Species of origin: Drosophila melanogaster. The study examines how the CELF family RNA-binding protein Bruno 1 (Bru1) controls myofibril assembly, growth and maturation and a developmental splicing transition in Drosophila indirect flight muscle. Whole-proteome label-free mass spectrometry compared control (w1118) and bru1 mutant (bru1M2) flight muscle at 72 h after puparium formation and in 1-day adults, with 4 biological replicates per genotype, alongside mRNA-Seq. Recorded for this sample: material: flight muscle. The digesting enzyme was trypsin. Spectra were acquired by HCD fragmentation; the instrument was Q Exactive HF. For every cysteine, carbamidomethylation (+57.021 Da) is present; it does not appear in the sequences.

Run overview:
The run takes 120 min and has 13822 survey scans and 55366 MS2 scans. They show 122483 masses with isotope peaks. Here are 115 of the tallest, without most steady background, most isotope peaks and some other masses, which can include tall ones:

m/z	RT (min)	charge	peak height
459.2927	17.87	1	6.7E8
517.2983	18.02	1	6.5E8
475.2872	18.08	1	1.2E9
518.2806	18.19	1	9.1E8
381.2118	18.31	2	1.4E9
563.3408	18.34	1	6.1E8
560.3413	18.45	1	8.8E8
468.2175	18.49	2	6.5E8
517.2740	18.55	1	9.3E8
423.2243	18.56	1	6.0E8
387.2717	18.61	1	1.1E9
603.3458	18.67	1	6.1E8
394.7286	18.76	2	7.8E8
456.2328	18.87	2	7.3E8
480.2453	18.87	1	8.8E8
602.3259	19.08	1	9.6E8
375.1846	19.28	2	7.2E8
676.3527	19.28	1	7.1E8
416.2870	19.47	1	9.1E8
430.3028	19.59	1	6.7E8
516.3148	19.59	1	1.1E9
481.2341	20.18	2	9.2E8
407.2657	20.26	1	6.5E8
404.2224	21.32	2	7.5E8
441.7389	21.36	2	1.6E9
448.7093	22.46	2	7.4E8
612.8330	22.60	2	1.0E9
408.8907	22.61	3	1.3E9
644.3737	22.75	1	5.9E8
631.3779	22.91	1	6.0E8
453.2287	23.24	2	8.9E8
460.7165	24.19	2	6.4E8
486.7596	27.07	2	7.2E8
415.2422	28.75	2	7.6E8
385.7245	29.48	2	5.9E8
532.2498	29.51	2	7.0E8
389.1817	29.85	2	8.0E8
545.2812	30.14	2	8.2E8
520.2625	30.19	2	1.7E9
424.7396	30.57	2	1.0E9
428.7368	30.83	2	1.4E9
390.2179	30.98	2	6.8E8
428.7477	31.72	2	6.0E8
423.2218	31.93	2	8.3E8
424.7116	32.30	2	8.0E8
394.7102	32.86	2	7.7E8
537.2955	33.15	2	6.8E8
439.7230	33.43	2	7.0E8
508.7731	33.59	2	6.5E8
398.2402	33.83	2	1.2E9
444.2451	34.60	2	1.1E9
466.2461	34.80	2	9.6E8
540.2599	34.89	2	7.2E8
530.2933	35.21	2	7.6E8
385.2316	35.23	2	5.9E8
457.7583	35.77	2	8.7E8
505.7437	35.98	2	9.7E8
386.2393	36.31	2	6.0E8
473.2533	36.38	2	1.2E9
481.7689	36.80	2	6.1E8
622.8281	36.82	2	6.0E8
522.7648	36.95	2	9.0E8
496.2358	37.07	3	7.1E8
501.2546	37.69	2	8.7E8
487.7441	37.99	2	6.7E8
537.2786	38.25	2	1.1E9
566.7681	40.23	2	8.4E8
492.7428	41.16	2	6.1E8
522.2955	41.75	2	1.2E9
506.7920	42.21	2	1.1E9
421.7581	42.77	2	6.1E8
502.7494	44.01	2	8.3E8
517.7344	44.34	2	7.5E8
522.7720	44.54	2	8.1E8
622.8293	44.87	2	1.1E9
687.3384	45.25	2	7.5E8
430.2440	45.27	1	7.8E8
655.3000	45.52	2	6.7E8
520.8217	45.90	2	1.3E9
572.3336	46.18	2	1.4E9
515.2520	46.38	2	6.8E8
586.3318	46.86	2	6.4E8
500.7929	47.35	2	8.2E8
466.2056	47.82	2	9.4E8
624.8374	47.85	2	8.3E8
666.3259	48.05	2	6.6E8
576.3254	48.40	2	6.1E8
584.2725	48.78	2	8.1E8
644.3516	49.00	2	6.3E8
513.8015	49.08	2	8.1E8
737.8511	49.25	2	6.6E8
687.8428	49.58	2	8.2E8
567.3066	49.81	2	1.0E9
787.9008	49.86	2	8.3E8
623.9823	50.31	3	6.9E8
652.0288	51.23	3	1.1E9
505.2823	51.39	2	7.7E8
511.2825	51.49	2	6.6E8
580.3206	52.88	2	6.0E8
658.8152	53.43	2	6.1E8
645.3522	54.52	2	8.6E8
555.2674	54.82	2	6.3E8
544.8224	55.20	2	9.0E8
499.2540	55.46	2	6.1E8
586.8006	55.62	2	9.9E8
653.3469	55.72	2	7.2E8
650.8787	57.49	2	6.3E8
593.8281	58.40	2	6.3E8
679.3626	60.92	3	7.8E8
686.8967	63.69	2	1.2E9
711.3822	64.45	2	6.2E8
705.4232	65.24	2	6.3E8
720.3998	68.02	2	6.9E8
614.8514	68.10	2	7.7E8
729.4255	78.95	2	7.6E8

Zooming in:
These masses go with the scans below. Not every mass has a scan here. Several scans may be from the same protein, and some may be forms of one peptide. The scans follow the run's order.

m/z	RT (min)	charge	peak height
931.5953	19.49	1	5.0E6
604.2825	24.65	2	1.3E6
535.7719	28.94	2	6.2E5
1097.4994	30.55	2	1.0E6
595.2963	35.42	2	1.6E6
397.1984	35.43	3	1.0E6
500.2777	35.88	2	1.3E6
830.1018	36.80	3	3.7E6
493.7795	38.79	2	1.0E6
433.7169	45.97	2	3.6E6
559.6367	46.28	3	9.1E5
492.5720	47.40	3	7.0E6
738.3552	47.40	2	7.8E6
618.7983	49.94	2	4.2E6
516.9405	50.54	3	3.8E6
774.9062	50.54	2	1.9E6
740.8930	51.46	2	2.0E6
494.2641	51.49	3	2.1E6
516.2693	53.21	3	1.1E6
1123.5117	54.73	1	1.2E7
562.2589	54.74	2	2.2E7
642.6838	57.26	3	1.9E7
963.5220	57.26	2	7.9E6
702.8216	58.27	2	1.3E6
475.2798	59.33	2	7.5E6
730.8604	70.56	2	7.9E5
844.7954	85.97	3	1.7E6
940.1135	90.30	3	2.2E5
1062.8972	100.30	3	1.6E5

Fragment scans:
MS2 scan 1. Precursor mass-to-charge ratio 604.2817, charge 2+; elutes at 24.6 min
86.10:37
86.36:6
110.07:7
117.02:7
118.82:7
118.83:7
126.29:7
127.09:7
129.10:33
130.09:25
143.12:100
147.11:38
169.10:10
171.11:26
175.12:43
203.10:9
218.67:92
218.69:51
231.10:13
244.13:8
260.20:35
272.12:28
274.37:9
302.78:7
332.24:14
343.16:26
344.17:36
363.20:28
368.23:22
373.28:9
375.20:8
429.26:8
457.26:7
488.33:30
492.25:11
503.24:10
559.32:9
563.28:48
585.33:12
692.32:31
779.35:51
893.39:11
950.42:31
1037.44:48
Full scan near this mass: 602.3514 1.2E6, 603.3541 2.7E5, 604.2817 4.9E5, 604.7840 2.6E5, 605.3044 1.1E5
Fragment assignments:
86.10: imm(L/I)
143.12: a2
171.11: b2
175.12: y1
203.10: internal-ET-CO
231.10: internal-ET
363.20: y3
492.25: y4
563.28: y5
692.32: y6
779.35: y7
893.39: y8
950.42: y9
1037.44: y10
Rank 1: GLSGNSEAETSR [99%]
Source protein: Adaptor protein complex 2, mu subunit, isoform A (AP-2mu, O62530)

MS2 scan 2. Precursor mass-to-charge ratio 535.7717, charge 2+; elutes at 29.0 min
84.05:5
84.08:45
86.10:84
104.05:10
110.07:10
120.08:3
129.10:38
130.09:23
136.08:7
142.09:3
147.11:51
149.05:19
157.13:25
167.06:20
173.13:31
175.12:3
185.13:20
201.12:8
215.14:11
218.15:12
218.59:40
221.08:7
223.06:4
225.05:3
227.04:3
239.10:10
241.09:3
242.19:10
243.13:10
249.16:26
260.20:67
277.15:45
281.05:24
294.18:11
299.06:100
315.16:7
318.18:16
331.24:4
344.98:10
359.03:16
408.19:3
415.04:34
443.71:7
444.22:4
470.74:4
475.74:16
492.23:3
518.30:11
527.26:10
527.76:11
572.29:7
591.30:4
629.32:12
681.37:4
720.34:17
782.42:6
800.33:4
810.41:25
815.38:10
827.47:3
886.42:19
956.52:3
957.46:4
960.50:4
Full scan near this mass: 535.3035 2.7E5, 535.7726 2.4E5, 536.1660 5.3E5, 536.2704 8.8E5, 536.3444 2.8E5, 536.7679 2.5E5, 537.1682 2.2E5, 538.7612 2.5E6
Fragment assignments:
84.05: imm(E-H2O)
86.10: imm(L/I)
110.07: imm(H)
136.08: imm(Y)
157.13: a2
175.12: y1
185.13: b2
315.16: y5++
408.19: y7++
443.71: y8++
527.26: precursor-NH3++
572.29: y4
629.32: y5
815.38: y7
886.42: y8
957.46: y9
Rank 1: LAAGEGPHYR [99%]
Source protein: IP05946p (Q4QPZ8)

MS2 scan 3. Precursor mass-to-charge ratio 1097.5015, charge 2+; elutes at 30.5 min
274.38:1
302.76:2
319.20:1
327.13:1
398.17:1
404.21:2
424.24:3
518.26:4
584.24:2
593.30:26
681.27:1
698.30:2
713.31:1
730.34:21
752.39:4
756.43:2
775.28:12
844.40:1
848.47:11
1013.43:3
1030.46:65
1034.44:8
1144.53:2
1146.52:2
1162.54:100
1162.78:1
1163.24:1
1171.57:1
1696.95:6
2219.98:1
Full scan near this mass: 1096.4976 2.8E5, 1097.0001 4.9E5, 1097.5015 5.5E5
Fragment assignments: none made
Rank 1: unassigned

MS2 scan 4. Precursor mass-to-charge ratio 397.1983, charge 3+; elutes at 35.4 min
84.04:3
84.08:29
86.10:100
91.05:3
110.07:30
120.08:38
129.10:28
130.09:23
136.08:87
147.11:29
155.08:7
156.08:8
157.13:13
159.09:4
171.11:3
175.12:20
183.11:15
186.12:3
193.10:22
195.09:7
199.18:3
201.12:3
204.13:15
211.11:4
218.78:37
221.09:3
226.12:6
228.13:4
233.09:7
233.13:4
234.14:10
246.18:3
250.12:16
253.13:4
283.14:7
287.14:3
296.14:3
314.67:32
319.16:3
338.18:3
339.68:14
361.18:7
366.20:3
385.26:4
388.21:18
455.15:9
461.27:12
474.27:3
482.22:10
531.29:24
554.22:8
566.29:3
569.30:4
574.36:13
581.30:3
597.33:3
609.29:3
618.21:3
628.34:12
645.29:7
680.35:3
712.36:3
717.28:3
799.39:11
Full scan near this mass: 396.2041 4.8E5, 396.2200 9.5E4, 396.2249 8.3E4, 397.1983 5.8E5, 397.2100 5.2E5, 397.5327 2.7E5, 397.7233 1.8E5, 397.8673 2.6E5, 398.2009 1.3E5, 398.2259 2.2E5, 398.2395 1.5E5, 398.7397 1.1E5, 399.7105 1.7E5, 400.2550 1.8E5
Fragment assignments:
84.08: imm(K-NH3)
86.10: imm(L/I)
110.07: imm(H)
129.10: y1-H2O
130.09: y1-NH3
136.08: imm(Y)
147.11: y1
211.11: b2-NH3
228.13: b2
246.18: y2
455.15: internal-SDHD
597.33: y5
712.36: y6
799.39: y7
Rank 1: LNYSDHDVVK [99%]
Source protein: Adaptor protein complex 2, mu subunit, isoform A (AP-2mu, O62530)

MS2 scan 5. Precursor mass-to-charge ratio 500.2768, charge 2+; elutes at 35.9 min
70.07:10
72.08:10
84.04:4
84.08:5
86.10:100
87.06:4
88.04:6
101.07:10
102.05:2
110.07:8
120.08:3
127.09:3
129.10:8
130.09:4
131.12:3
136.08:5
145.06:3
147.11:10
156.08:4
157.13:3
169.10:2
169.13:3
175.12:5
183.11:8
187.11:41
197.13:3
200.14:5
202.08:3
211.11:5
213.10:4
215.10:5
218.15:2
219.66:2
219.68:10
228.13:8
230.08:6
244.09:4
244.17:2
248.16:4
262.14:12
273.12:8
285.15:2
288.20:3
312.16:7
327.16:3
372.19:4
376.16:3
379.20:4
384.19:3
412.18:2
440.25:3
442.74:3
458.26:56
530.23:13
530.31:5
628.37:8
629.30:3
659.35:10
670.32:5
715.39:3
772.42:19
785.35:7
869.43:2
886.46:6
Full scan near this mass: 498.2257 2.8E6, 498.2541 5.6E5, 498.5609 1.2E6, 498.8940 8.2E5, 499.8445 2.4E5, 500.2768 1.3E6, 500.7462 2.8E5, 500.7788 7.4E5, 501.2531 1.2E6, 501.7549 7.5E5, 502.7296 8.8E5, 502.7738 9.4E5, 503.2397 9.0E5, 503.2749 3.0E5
Fragment assignments:
70.07: imm(P)
72.08: imm(V)
84.08: imm(K-NH3)
86.10: imm(L/I)
87.06: imm(N)
88.04: imm(D)
129.10: y1-H2O
130.09: y1-NH3
145.06: internal-GS
147.11: y1
169.13: internal-PV-CO
187.11: internal-VD-CO
197.13: internal-PV
200.14: a2
202.08: internal-GSG
211.11: b2-NH3
215.10: internal-VD
228.13: b2
262.14: y2
285.15: b3
312.16: internal-PVD
372.19: b4
412.18: b5-NH3
440.25: y4-H2O
458.26: y4
628.37: y6
715.39: y7
772.42: y8
869.43: y9-NH3
886.46: y9
Rank 1: INGSGIPVDK [99%]
Source protein: GH09241p (CT19169, Q961R9)

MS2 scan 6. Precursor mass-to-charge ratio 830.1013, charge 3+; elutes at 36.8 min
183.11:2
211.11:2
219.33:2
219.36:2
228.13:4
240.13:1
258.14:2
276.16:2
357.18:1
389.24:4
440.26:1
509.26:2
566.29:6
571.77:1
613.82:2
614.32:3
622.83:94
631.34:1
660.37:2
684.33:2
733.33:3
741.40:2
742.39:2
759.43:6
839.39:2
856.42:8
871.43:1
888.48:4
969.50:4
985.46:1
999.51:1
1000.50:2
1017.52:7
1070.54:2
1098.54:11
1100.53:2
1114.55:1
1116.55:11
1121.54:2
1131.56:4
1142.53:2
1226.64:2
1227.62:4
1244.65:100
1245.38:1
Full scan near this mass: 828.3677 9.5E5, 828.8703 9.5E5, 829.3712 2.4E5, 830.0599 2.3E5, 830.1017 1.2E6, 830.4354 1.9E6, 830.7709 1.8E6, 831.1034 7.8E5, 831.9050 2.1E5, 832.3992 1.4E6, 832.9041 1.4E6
Fragment assignments: none made
Rank 1: unassigned

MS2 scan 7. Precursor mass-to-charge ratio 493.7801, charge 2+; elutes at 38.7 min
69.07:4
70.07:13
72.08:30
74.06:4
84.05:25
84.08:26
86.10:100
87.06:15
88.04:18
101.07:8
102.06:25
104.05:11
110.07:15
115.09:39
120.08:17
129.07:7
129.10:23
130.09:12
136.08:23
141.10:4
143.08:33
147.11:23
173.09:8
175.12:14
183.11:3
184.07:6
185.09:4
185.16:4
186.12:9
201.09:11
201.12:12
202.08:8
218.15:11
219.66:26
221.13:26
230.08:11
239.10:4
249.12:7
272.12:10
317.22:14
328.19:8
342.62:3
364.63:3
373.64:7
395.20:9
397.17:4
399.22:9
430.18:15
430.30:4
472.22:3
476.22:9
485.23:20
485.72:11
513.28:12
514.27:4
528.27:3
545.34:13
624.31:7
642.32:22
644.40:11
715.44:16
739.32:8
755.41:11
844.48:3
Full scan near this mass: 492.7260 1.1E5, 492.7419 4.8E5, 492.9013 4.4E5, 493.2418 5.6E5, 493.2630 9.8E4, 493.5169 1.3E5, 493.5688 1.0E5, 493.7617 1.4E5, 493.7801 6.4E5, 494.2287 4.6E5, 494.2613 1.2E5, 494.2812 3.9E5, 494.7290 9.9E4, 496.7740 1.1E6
Fragment assignments:
72.08: imm(V)
84.05: imm(E-H2O)
84.08: imm(K-NH3)
86.10: imm(L/I)
88.04: imm(D)
102.06: imm(E)
115.09: a2
129.10: y1-H2O
130.09: y1-NH3
143.08: b2
147.11: y1
201.12: y2-NH3
218.15: y2
272.12: b3
317.22: y3
328.19: internal-VDI
399.22: internal-AVDI
430.30: y4
644.40: y6
715.44: y7
844.48: y8
Rank 1: AAEAVDIVAK [99%]
Source protein: GH09241p (CT19169, Q961R9)

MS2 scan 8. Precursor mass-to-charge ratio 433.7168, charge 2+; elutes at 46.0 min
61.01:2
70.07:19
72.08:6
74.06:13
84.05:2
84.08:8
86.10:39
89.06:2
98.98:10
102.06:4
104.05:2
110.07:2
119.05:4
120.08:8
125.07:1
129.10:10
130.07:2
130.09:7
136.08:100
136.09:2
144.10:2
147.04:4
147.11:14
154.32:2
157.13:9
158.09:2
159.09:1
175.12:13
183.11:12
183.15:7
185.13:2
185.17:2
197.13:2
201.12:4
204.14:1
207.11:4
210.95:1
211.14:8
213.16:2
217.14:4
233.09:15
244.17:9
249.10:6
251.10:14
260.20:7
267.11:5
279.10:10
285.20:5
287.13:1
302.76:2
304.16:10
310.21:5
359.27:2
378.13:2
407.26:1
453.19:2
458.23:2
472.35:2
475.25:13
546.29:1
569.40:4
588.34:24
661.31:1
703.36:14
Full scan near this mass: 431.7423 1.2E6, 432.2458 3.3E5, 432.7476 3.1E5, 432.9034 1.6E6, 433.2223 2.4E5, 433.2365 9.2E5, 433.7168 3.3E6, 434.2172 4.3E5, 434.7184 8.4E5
Fragment assignments:
72.08: imm(V)
84.08: imm(K-NH3)
86.10: imm(L/I)
129.10: y1-H2O
130.09: y1-NH3
136.08: imm(Y)
147.11: y1
251.10: a2
279.10: b2
458.23: y4-NH3
475.25: y4
588.34: y5
703.36: y6
Rank 1: YDLDNVK [60%]
Source protein: Dynein, axonemal, heavy chain 3, isoform D (Dnah3, Q9VZ77), if the peptide is right
Apparently also in the isolation window: EHWSSTPLVLK [z=3] - y2 260.20, b2 267.11, y3 359.27, b3 453.19, y4 472.35, y5 569.40

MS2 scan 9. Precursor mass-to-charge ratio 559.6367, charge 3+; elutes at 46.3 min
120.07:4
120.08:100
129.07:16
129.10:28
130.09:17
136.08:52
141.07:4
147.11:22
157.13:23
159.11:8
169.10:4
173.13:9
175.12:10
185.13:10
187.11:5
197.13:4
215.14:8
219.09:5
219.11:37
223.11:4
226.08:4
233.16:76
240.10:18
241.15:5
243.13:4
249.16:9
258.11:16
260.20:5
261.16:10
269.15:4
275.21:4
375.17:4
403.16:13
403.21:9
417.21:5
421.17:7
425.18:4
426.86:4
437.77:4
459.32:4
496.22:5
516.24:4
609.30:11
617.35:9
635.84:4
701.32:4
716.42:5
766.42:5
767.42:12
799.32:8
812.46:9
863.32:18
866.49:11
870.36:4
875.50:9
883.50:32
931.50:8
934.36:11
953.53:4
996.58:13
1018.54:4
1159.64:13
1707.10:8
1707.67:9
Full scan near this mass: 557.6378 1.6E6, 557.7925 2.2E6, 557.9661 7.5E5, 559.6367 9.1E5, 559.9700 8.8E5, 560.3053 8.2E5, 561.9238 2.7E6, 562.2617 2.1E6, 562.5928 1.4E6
Fragment assignments:
120.08: imm(F)
129.10: y1-H2O
130.09: y1-NH3
136.08: imm(Y)
147.11: y1
157.13: internal-IA-CO
185.13: internal-IA
215.14: internal-IE-CO
233.16: a2
240.10: internal-EQ-H2O
243.13: internal-IE
258.11: internal-EQ
261.16: b2
275.21: y2
403.16: internal-EQY-H2O
421.17: internal-EQY
425.18: internal-ASEH
635.84: y11-NH3++
812.46: y7
883.50: y8
996.58: y9
1159.64: y10
Rank 1: FIEQYIASEHALKK [99%]
Source protein: GH07821p (mRpS22, Q9VAY9)

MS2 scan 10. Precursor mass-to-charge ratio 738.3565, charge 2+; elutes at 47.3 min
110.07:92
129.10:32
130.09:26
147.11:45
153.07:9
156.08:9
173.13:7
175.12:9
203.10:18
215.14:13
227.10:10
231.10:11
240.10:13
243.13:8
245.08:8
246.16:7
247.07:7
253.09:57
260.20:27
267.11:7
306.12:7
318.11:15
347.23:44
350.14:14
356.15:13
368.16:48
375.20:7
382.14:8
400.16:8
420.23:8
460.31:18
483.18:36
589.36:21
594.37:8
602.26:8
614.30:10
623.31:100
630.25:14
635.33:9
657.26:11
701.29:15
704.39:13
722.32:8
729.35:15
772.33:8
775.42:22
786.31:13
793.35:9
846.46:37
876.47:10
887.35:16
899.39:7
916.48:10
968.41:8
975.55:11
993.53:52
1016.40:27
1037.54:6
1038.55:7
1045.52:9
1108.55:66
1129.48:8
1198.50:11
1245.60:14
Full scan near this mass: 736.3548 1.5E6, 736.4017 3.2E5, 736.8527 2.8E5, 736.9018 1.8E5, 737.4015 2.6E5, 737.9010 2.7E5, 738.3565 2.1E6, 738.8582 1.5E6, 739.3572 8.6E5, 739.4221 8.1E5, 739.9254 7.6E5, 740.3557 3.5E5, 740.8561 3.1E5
Fragment assignments:
110.07: imm(H)
129.10: y1-H2O
130.09: y1-NH3
147.11: y1
203.10: a2
215.14: internal-EI-CO
231.10: b2
243.13: internal-EI
245.08: internal-DE
253.09: internal-HD
260.20: y2
267.11: internal-EH
347.23: y3
350.14: b3-H2O
368.16: b3
400.16: internal-HDF
460.31: y4
483.18: b4
589.36: y5
602.26: a5
614.30: y11-H2O++
623.31: y11++
630.25: b5
701.29: b6
704.39: y6
729.35: precursor-H2O++
772.33: b7
775.42: y7
846.46: y8
887.35: b8
993.53: y9
1016.40: b9
1108.55: y10
1129.48: b10
1198.50: b11-H2O
Rank 1: TEHDFAADEISLK [99%]
Source protein: GH07821p (mRpS22, Q9VAY9)

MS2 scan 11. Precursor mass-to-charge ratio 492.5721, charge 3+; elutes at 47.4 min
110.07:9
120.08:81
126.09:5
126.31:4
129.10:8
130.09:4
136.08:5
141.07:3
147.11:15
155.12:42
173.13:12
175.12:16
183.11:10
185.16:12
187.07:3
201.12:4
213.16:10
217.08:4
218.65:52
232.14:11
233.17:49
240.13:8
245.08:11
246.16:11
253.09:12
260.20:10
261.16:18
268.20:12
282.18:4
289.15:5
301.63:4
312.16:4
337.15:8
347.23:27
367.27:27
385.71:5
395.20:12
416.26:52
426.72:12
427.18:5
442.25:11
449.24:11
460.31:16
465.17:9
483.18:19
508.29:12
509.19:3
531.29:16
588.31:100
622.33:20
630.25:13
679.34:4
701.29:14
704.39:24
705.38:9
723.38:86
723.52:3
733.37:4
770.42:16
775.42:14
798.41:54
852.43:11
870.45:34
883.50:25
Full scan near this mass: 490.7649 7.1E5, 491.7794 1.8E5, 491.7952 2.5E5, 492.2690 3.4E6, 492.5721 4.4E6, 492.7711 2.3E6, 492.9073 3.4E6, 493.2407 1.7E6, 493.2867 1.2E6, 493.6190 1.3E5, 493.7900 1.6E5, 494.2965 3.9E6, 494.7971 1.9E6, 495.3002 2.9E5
The same neutral mass as scan 10, in a different charge state and at about the same time. Recurring here: that scan's b5, b6, y1, y2, y3, y4, y6 and y7.
Fragment assignments:
110.07: imm(H)
120.08: imm(F)
129.10: y1-H2O
130.09: y1-NH3
147.11: y1
260.20: y2
347.23: y3
460.31: y4
465.17: b4-H2O
483.18: b4
630.25: b5
701.29: b6
704.39: y6
775.42: y7
Rank 1: TEHDFAADEISLK [99%]
Source protein: GH07821p (mRpS22, Q9VAY9)

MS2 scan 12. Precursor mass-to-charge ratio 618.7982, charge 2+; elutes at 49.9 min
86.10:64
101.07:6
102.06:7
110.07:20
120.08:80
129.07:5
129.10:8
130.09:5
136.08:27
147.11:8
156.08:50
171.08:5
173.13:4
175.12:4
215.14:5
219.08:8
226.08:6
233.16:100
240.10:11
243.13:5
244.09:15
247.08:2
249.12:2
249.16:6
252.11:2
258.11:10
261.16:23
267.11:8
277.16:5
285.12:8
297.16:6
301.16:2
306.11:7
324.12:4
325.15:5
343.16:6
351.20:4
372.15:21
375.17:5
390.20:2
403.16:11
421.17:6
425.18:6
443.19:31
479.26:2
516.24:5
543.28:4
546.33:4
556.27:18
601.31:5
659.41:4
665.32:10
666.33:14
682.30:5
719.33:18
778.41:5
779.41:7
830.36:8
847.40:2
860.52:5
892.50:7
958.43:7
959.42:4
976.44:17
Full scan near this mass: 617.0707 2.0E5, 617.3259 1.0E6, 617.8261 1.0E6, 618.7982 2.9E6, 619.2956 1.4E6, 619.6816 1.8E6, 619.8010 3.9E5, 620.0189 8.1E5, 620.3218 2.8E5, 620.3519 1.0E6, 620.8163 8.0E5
Compared with scan 9, the neutral mass is about 440.31 Da lighter. Shared peaks include that scan's b2. Moved by the same mass: scan 9's y7 to 372.15 (y3 here), y8 to 443.19 (y4 here), y9 to 556.27 (y5 here), y10 to 719.33 (y6 here).
Fragment assignments:
86.10: imm(L/I)
101.07: imm(Q)
102.06: imm(E)
110.07: imm(H)
120.08: imm(F)
136.08: imm(Y)
156.08: y1
215.14: internal-IE-CO
233.16: a2
240.10: internal-EQ-H2O
243.13: internal-IE
249.16: internal-YI-CO
258.11: internal-EQ
261.16: b2
267.11: y2-H2O
277.16: internal-YI
285.12: y2
372.15: y3
390.20: b3
403.16: internal-EQY-H2O
421.17: internal-EQY
425.18: y4-H2O
443.19: y4
556.27: y5
719.33: y6
847.40: y7
958.43: y8-H2O
976.44: y8
Rank 1: FIEQYIASEH [99%]
Source protein: GH07821p (mRpS22, Q9VAY9)

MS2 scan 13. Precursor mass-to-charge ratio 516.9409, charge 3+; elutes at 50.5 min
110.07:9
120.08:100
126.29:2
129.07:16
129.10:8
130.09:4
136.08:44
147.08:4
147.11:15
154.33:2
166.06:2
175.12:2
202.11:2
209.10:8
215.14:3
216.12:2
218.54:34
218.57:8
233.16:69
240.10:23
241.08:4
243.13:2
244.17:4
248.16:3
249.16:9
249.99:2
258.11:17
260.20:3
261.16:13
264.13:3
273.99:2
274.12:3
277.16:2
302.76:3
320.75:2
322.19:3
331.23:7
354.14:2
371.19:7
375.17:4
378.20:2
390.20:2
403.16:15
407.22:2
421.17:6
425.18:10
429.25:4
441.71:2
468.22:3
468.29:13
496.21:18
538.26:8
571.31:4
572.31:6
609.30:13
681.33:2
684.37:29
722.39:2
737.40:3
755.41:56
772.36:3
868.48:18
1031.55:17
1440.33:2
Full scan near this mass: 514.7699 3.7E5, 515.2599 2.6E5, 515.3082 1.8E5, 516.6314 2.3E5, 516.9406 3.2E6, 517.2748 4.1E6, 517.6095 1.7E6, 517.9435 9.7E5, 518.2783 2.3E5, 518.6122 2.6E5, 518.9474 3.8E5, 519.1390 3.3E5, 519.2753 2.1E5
Relative to scan 9, the neutral mass is about 128.09 Da lighter. Shared peaks include that scan's b2 and y1. Moved by the same mass: scan 9's y7 to 684.37 (y6 here), y8 to 755.41 (y7 here), y9 to 868.48 (y8 here), y10 to 1031.55 (y9 here).
Fragment assignments:
110.07: imm(H)
120.08: imm(F)
129.10: y1-H2O
130.09: y1-NH3
136.08: imm(Y)
147.11: y1
209.10: internal-HA
215.14: internal-IE-CO
233.16: a2
240.10: internal-EQ-H2O
243.13: internal-IE
249.16: internal-YI-CO
258.11: internal-EQ
260.20: y2
261.16: b2
277.16: internal-YI
322.19: internal-HAL
331.23: y3
354.14: internal-SEH
371.19: internal-IEQ
378.20: y7++
390.20: b3
403.16: internal-EQY-H2O
421.17: internal-EQY
425.18: internal-ASEH
468.29: y4
571.31: y10-H2O++
681.33: b5
684.37: y6
737.40: y7-H2O
755.41: y7
868.48: y8
1031.55: y9
Rank 1: FIEQYIASEHALK [99%]
Source protein: GH07821p (mRpS22, Q9VAY9)

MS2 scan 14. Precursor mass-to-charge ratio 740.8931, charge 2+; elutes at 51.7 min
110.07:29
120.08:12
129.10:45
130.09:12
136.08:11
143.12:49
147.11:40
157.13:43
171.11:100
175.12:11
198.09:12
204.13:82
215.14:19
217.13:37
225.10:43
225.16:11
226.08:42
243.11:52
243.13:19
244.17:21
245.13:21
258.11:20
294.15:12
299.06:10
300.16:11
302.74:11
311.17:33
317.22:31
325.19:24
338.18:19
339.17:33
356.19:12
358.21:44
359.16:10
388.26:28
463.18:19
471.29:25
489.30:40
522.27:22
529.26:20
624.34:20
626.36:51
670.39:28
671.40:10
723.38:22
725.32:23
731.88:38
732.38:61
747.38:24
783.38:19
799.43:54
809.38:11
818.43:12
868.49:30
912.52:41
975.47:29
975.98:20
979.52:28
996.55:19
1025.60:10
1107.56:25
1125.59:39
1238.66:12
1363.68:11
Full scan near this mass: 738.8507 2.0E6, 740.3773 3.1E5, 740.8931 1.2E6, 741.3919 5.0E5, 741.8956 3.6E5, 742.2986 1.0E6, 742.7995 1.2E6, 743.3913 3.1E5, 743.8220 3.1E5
Fragment assignments:
110.07: imm(H)
129.10: y1-H2O
130.09: y1-NH3
143.12: internal-IG-CO
147.11: y1
171.11: internal-IG
204.13: y2
215.14: internal-IE-CO
225.10: b2-H2O
226.08: b2-NH3
243.11: b2
243.13: internal-IE
258.11: internal-EQ
317.22: y3
338.18: b3-H2O
339.17: b3-NH3
356.19: b3
388.26: y4
471.29: y5-H2O
489.30: y5
626.36: y6
725.32: b6-NH3
731.88: precursor-H2O++
732.38: precursor-NH3++
868.49: y8
979.52: y9-NH3
996.55: y9
1125.59: y10
Rank 1: QNIEQEIHTAIGK [99%]
Source protein: GH07821p (mRpS22, Q9VAY9)

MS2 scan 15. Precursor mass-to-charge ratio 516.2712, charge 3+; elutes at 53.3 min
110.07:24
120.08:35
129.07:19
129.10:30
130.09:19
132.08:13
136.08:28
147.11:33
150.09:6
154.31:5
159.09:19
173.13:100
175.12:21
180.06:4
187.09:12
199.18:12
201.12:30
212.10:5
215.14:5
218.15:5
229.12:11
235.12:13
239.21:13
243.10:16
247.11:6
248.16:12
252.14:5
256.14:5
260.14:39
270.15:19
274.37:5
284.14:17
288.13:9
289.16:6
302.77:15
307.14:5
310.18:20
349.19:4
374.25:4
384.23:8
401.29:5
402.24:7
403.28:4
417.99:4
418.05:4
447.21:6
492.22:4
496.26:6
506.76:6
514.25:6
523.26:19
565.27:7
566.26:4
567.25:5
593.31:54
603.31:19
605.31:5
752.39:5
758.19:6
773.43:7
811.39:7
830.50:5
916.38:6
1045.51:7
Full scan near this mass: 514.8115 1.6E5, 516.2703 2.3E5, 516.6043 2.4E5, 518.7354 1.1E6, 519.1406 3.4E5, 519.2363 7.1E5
Fragment assignments:
110.07: imm(H)
120.08: imm(F)
129.10: y1-H2O
130.09: y1-NH3
147.11: y1
173.13: a2
201.12: b2
218.15: y2
349.19: y3
514.25: y9-H2O++
523.26: y9++
811.39: y7
1045.51: y9
Rank 1: SLTSLPHTDFVMAK [90%]
Source protein: Eukaryotic translation initiation factor 3 subunit K (eIF3k, Q9W2D9)

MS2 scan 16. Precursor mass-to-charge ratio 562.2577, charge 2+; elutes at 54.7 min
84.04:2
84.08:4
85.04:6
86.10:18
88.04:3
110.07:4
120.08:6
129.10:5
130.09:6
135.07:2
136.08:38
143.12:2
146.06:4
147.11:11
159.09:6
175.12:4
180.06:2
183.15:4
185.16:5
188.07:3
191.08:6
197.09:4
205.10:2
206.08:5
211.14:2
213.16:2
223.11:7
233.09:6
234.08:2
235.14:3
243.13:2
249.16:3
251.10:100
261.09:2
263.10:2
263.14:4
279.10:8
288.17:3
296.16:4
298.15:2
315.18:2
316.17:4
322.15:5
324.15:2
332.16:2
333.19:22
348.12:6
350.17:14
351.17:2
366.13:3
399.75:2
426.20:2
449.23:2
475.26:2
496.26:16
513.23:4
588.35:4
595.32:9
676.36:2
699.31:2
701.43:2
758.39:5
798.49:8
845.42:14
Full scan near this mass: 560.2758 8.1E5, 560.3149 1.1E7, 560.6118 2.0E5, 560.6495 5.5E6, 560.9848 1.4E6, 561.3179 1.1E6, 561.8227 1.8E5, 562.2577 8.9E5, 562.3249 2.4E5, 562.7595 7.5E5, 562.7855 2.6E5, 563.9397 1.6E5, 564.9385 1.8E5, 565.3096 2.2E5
Fragment assignments:
84.08: imm(K-NH3)
88.04: a1
129.10: y1-H2O
130.09: y1-NH3
136.08: imm(Y)
147.11: y1
159.09: imm(W)
235.14: internal-YV-CO
251.10: a2
261.09: b2-H2O
263.14: internal-YV
279.10: b2
315.18: y2-H2O
316.17: y2-NH3
332.16: internal-SYV-H2O
333.19: y2
348.12: b3-H2O
350.17: internal-SYV
366.13: b3
426.20: internal-YVY
496.26: y3
513.23: internal-YSYV
595.32: y4
758.39: y5
845.42: y6
Rank 1: DYSYVYWK [99%]
Source protein: Paramyosin, isoform E (Prm, M9NDM6)

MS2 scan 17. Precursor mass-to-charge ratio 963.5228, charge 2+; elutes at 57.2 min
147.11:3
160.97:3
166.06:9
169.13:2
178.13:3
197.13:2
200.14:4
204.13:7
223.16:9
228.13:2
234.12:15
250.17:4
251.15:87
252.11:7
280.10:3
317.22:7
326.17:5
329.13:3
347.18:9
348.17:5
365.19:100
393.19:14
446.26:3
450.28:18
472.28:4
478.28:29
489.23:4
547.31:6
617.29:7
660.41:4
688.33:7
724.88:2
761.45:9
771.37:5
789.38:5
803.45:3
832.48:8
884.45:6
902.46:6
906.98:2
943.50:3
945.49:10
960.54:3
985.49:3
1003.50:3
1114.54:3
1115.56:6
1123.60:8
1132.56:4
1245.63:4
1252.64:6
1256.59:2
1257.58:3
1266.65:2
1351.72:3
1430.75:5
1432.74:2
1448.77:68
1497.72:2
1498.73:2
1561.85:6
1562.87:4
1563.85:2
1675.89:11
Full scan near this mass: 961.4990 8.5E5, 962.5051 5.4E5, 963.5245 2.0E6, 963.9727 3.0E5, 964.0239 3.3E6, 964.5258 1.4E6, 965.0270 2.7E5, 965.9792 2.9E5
Fragment assignments:
147.11: y1
169.13: internal-PV-CO
197.13: internal-PV
200.14: internal-NI-CO
204.13: y2
223.16: a2
228.13: internal-NI
251.15: b2
252.11: internal-HN
317.22: y3
326.17: internal-PVE
347.18: b3-H2O
348.17: b3-NH3
365.19: b3
446.26: y4
450.28: a4
478.28: b4
489.23: internal-PVEY
547.31: y5
617.29: internal-PVEYQ
660.41: y6
688.33: internal-PVEYQA
724.88: y13++
761.45: y7
803.45: b7
832.48: y8
906.98: y16++
943.50: y9-NH3
960.54: y9
1123.60: y10
1252.64: y11
1266.65: b11
1351.72: y12
1430.75: y13-H2O
1448.77: y13
1561.85: y14
1675.89: y15
Rank 1: LHNIPVEYQATLTELGK [99%]
Source protein: GH07821p (mRpS22, Q9VAY9)

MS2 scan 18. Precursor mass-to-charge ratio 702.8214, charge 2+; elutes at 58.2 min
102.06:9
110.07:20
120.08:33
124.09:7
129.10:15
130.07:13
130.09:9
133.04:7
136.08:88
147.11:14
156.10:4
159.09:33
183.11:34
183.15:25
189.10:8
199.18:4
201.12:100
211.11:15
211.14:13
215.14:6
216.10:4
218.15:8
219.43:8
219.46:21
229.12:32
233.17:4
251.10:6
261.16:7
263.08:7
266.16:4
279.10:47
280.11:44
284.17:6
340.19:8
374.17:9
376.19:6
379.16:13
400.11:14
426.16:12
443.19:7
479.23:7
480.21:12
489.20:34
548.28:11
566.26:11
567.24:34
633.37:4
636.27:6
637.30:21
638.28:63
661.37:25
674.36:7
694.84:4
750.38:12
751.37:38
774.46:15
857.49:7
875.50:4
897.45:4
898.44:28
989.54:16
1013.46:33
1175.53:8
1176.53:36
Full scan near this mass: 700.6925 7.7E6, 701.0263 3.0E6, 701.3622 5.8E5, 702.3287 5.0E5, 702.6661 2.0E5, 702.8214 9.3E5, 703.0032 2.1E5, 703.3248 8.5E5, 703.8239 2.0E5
Fragment assignments: none made
Rank 1: no reliable match

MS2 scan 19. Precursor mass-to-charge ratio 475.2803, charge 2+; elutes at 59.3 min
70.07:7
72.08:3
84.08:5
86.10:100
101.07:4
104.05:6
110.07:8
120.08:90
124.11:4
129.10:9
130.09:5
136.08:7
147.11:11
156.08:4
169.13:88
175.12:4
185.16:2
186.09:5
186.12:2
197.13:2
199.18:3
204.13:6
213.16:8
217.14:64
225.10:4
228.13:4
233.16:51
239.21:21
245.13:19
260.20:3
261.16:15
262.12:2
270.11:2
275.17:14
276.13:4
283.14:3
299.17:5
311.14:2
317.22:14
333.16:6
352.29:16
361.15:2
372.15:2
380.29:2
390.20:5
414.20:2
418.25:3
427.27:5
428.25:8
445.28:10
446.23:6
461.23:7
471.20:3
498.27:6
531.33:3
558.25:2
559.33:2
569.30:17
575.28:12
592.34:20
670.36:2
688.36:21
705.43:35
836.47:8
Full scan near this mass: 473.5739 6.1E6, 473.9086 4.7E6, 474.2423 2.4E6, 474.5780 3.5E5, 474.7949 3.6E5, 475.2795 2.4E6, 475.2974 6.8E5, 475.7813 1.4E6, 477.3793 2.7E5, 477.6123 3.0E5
Fragment assignments:
84.08: imm(K-NH3)
86.10: imm(L/I)
101.07: imm(Q)
104.05: imm(M)
120.08: imm(F)
129.10: y1-H2O
130.09: y1-NH3
147.11: y1
186.09: internal-QG
217.14: a2
233.16: internal-LF-CO
245.13: b2
260.20: y2
261.16: internal-LF
276.13: internal-FQ
299.17: internal-QGL
317.22: y3
333.16: internal-FQG
427.27: y4-H2O
428.25: y4-NH3
445.28: y4
592.34: y5
705.43: y6
836.47: y7
Rank 1: LMLFQGLK [99%]
Source protein: GH07821p (mRpS22, Q9VAY9)

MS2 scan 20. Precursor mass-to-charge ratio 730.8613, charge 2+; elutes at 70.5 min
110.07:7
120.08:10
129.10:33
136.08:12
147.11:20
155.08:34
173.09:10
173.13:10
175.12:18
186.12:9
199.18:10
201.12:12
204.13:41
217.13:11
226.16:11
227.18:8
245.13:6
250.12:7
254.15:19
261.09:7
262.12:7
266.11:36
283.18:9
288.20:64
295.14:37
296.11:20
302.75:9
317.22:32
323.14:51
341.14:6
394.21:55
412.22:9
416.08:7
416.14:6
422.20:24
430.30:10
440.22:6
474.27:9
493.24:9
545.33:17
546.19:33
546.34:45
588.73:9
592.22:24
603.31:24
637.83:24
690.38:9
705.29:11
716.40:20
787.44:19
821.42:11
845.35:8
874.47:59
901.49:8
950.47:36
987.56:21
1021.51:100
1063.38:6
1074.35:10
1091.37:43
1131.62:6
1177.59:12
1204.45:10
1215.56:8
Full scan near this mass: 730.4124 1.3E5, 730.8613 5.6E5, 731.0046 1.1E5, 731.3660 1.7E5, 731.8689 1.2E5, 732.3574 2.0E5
Fragment assignments:
129.10: y1-H2O
147.11: y1
186.12: y2-H2O
204.13: y2
254.15: internal-PGV
266.11: b3-H2O
317.22: y3
323.14: b4-H2O
341.14: b4
412.22: a5
422.20: b5-H2O
430.30: y4
440.22: b5
493.24: b6-H2O
637.83: y12++
690.38: y6
821.42: y7
950.47: y8
1021.51: y9
1177.59: y11
Rank 1: EGPGVAEMMEILGK [99%]
Source protein: Nondiscriminating glutamyl-tRNA synthetase EARS2, mitochondrial (CG4573-RA, B5RJ44)

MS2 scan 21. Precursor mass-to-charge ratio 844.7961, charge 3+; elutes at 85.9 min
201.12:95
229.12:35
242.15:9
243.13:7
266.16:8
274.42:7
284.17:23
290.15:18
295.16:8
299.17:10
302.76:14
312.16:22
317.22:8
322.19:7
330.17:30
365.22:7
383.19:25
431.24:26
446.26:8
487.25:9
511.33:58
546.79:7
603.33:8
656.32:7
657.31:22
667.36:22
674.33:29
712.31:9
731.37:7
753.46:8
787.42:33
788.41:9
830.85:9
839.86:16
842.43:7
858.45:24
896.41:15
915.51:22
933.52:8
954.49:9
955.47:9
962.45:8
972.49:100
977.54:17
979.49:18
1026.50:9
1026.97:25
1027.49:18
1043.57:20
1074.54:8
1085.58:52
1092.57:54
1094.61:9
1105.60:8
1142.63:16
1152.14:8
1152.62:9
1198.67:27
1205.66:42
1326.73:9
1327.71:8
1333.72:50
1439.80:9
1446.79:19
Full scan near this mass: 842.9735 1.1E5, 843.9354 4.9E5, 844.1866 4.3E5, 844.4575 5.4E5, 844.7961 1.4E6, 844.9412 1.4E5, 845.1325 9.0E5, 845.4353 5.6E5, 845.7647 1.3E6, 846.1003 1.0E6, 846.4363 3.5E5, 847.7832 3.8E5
Fragment assignments:
201.12: a2
229.12: b2
242.15: internal-QL
284.17: y2
299.17: internal-INA
312.16: b3-H2O
322.19: internal-LAH
330.17: b3
383.19: b4-H2O
431.24: y3
546.79: b10++
603.33: b11++
656.32: y5-H2O
657.31: y5-NH3
667.36: b12++
674.33: y5
787.42: y6
842.43: b8
858.45: y7
954.49: y8-H2O
955.47: y8-NH3
962.45: b9-NH3
972.49: y8
979.49: b9
1085.58: y9
1092.57: b10
1152.14: y20++
1198.67: y10
1205.66: b11
1326.73: y11
1333.72: b12
1439.80: y12
1446.79: b13
Rank 1: DLTAEQLAHLLQLINAIQDFHK via the M+1 peak [99%]
Source protein: Nondiscriminating glutamyl-tRNA synthetase EARS2, mitochondrial (CG4573-RA, B5RJ44)

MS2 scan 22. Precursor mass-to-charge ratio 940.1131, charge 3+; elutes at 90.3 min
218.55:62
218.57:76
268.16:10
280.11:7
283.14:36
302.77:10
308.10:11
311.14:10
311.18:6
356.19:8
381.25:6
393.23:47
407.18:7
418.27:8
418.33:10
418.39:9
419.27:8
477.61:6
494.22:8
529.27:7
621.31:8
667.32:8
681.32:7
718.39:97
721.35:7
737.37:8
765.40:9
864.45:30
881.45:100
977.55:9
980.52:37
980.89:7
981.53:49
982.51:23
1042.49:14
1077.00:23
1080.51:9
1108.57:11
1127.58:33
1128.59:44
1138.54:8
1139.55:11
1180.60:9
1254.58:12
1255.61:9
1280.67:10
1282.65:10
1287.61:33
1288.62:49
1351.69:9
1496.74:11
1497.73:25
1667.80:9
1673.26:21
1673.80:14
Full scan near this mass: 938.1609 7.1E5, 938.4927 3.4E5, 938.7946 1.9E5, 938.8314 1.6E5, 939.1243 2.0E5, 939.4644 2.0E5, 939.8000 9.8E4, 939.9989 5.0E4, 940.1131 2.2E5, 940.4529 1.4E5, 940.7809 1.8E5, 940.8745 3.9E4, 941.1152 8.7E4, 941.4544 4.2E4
Fragment assignments: none made
Rank 1: not identified

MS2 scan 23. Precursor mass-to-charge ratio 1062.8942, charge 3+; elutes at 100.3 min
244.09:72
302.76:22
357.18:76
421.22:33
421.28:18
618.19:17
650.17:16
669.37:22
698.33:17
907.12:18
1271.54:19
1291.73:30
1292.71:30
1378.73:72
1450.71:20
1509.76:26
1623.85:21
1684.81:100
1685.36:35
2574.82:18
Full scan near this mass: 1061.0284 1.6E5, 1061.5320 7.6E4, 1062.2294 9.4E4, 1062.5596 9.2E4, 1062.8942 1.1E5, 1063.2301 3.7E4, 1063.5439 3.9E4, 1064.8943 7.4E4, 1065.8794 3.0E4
Fragment assignments:
244.09: b2
357.18: b3
669.37: y7
1291.73: y13
1378.73: y14
1450.71: b12
1509.76: y15
Rank 1: NELFLDVLEYVN(deam)LLMSPQGQVLSAHVAGK via the M+1 peak [45%]; or NELFLDVLEYVNLLMSPQGQVLSAHVAGK via the M+2 peak [35%]
Source protein: Adaptor protein complex 2, mu subunit, isoform A (AP-2mu, O62530)

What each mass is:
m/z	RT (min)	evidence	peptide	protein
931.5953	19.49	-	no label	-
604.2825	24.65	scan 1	GLSGNSEAETSR	AP-2mu
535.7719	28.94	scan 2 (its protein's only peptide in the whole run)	LAAGEGPHYR	IP05946p (Q4QPZ8) (rests on one peptide)
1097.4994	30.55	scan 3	no label	-
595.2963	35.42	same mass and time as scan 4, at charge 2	LNYSDHDVVK	AP-2mu
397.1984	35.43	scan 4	LNYSDHDVVK	AP-2mu
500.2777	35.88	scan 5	INGSGIPVDK	GH09241p (Q961R9)
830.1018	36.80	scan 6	no label	-
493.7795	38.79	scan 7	AAEAVDIVAK	GH09241p (Q961R9)
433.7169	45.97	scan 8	YDLDNVK (uncertain)	Dnah3, if the peptide is right
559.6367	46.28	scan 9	FIEQYIASEHALKK	mRpS22
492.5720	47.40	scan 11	TEHDFAADEISLK	mRpS22
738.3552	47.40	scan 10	TEHDFAADEISLK	mRpS22
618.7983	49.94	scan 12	FIEQYIASEH	mRpS22
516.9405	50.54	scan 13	FIEQYIASEHALK	mRpS22
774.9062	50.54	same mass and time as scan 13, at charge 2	FIEQYIASEHALK	mRpS22
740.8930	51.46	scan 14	QNIEQEIHTAIGK	mRpS22
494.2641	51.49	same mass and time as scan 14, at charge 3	QNIEQEIHTAIGK	mRpS22
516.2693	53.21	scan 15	SLTSLPHTDFVMAK	eIF3k
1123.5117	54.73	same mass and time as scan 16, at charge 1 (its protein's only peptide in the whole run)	DYSYVYWK	Prm (rests on one peptide)
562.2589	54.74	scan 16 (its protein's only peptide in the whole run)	DYSYVYWK	Prm (rests on one peptide)
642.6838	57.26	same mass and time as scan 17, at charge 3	LHNIPVEYQATLTELGK	mRpS22
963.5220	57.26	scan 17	LHNIPVEYQATLTELGK	mRpS22
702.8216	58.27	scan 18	no label	-
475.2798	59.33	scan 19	LMLFQGLK	mRpS22
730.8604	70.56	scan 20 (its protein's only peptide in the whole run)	EGPGVAEMMEILGK	Nondiscriminating glutamyl-tRNA synthetase EARS2, mitochondrial (B5RJ44) (rests on one peptide)
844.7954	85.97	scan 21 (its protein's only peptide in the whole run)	DLTAEQLAHLLQLINAIQDFHK via the M+1 peak	Nondiscriminating glutamyl-tRNA synthetase EARS2, mitochondrial (B5RJ44) (rests on one peptide)
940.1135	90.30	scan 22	no label	-
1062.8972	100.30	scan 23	NELFLDVLEYVN(deam)LLMSPQGQVLSAHVAGK via the M+1 peak (uncertain)	AP-2mu

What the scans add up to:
- Scans 1, 4 and 23: 3 peptides of Adaptor protein complex 2, mu subunit, isoform A (AP-2mu, O62530). These scans cover residues 169-197, 226-237 and 413-422 of its 437 residues.
- Scans 5 and 7: 2 peptides of GH09241p (CT19169, Q961R9). These scans cover residues 280-289 and 293-302 of its 555 residues.
- Scans 9, 10, 11, 12, 13, 14, 17 and 19: 7 peptides of GH07821p (mRpS22, Q9VAY9). These scans cover residues 281-297, 321-360 and 378-385 of its 393 residues.
- Scans 20 and 21: 2 peptides of Nondiscriminating glutamyl-tRNA synthetase EARS2, mitochondrial (CG4573-RA, B5RJ44). These scans cover residues 439-460 and 494-507 of its 529 residues.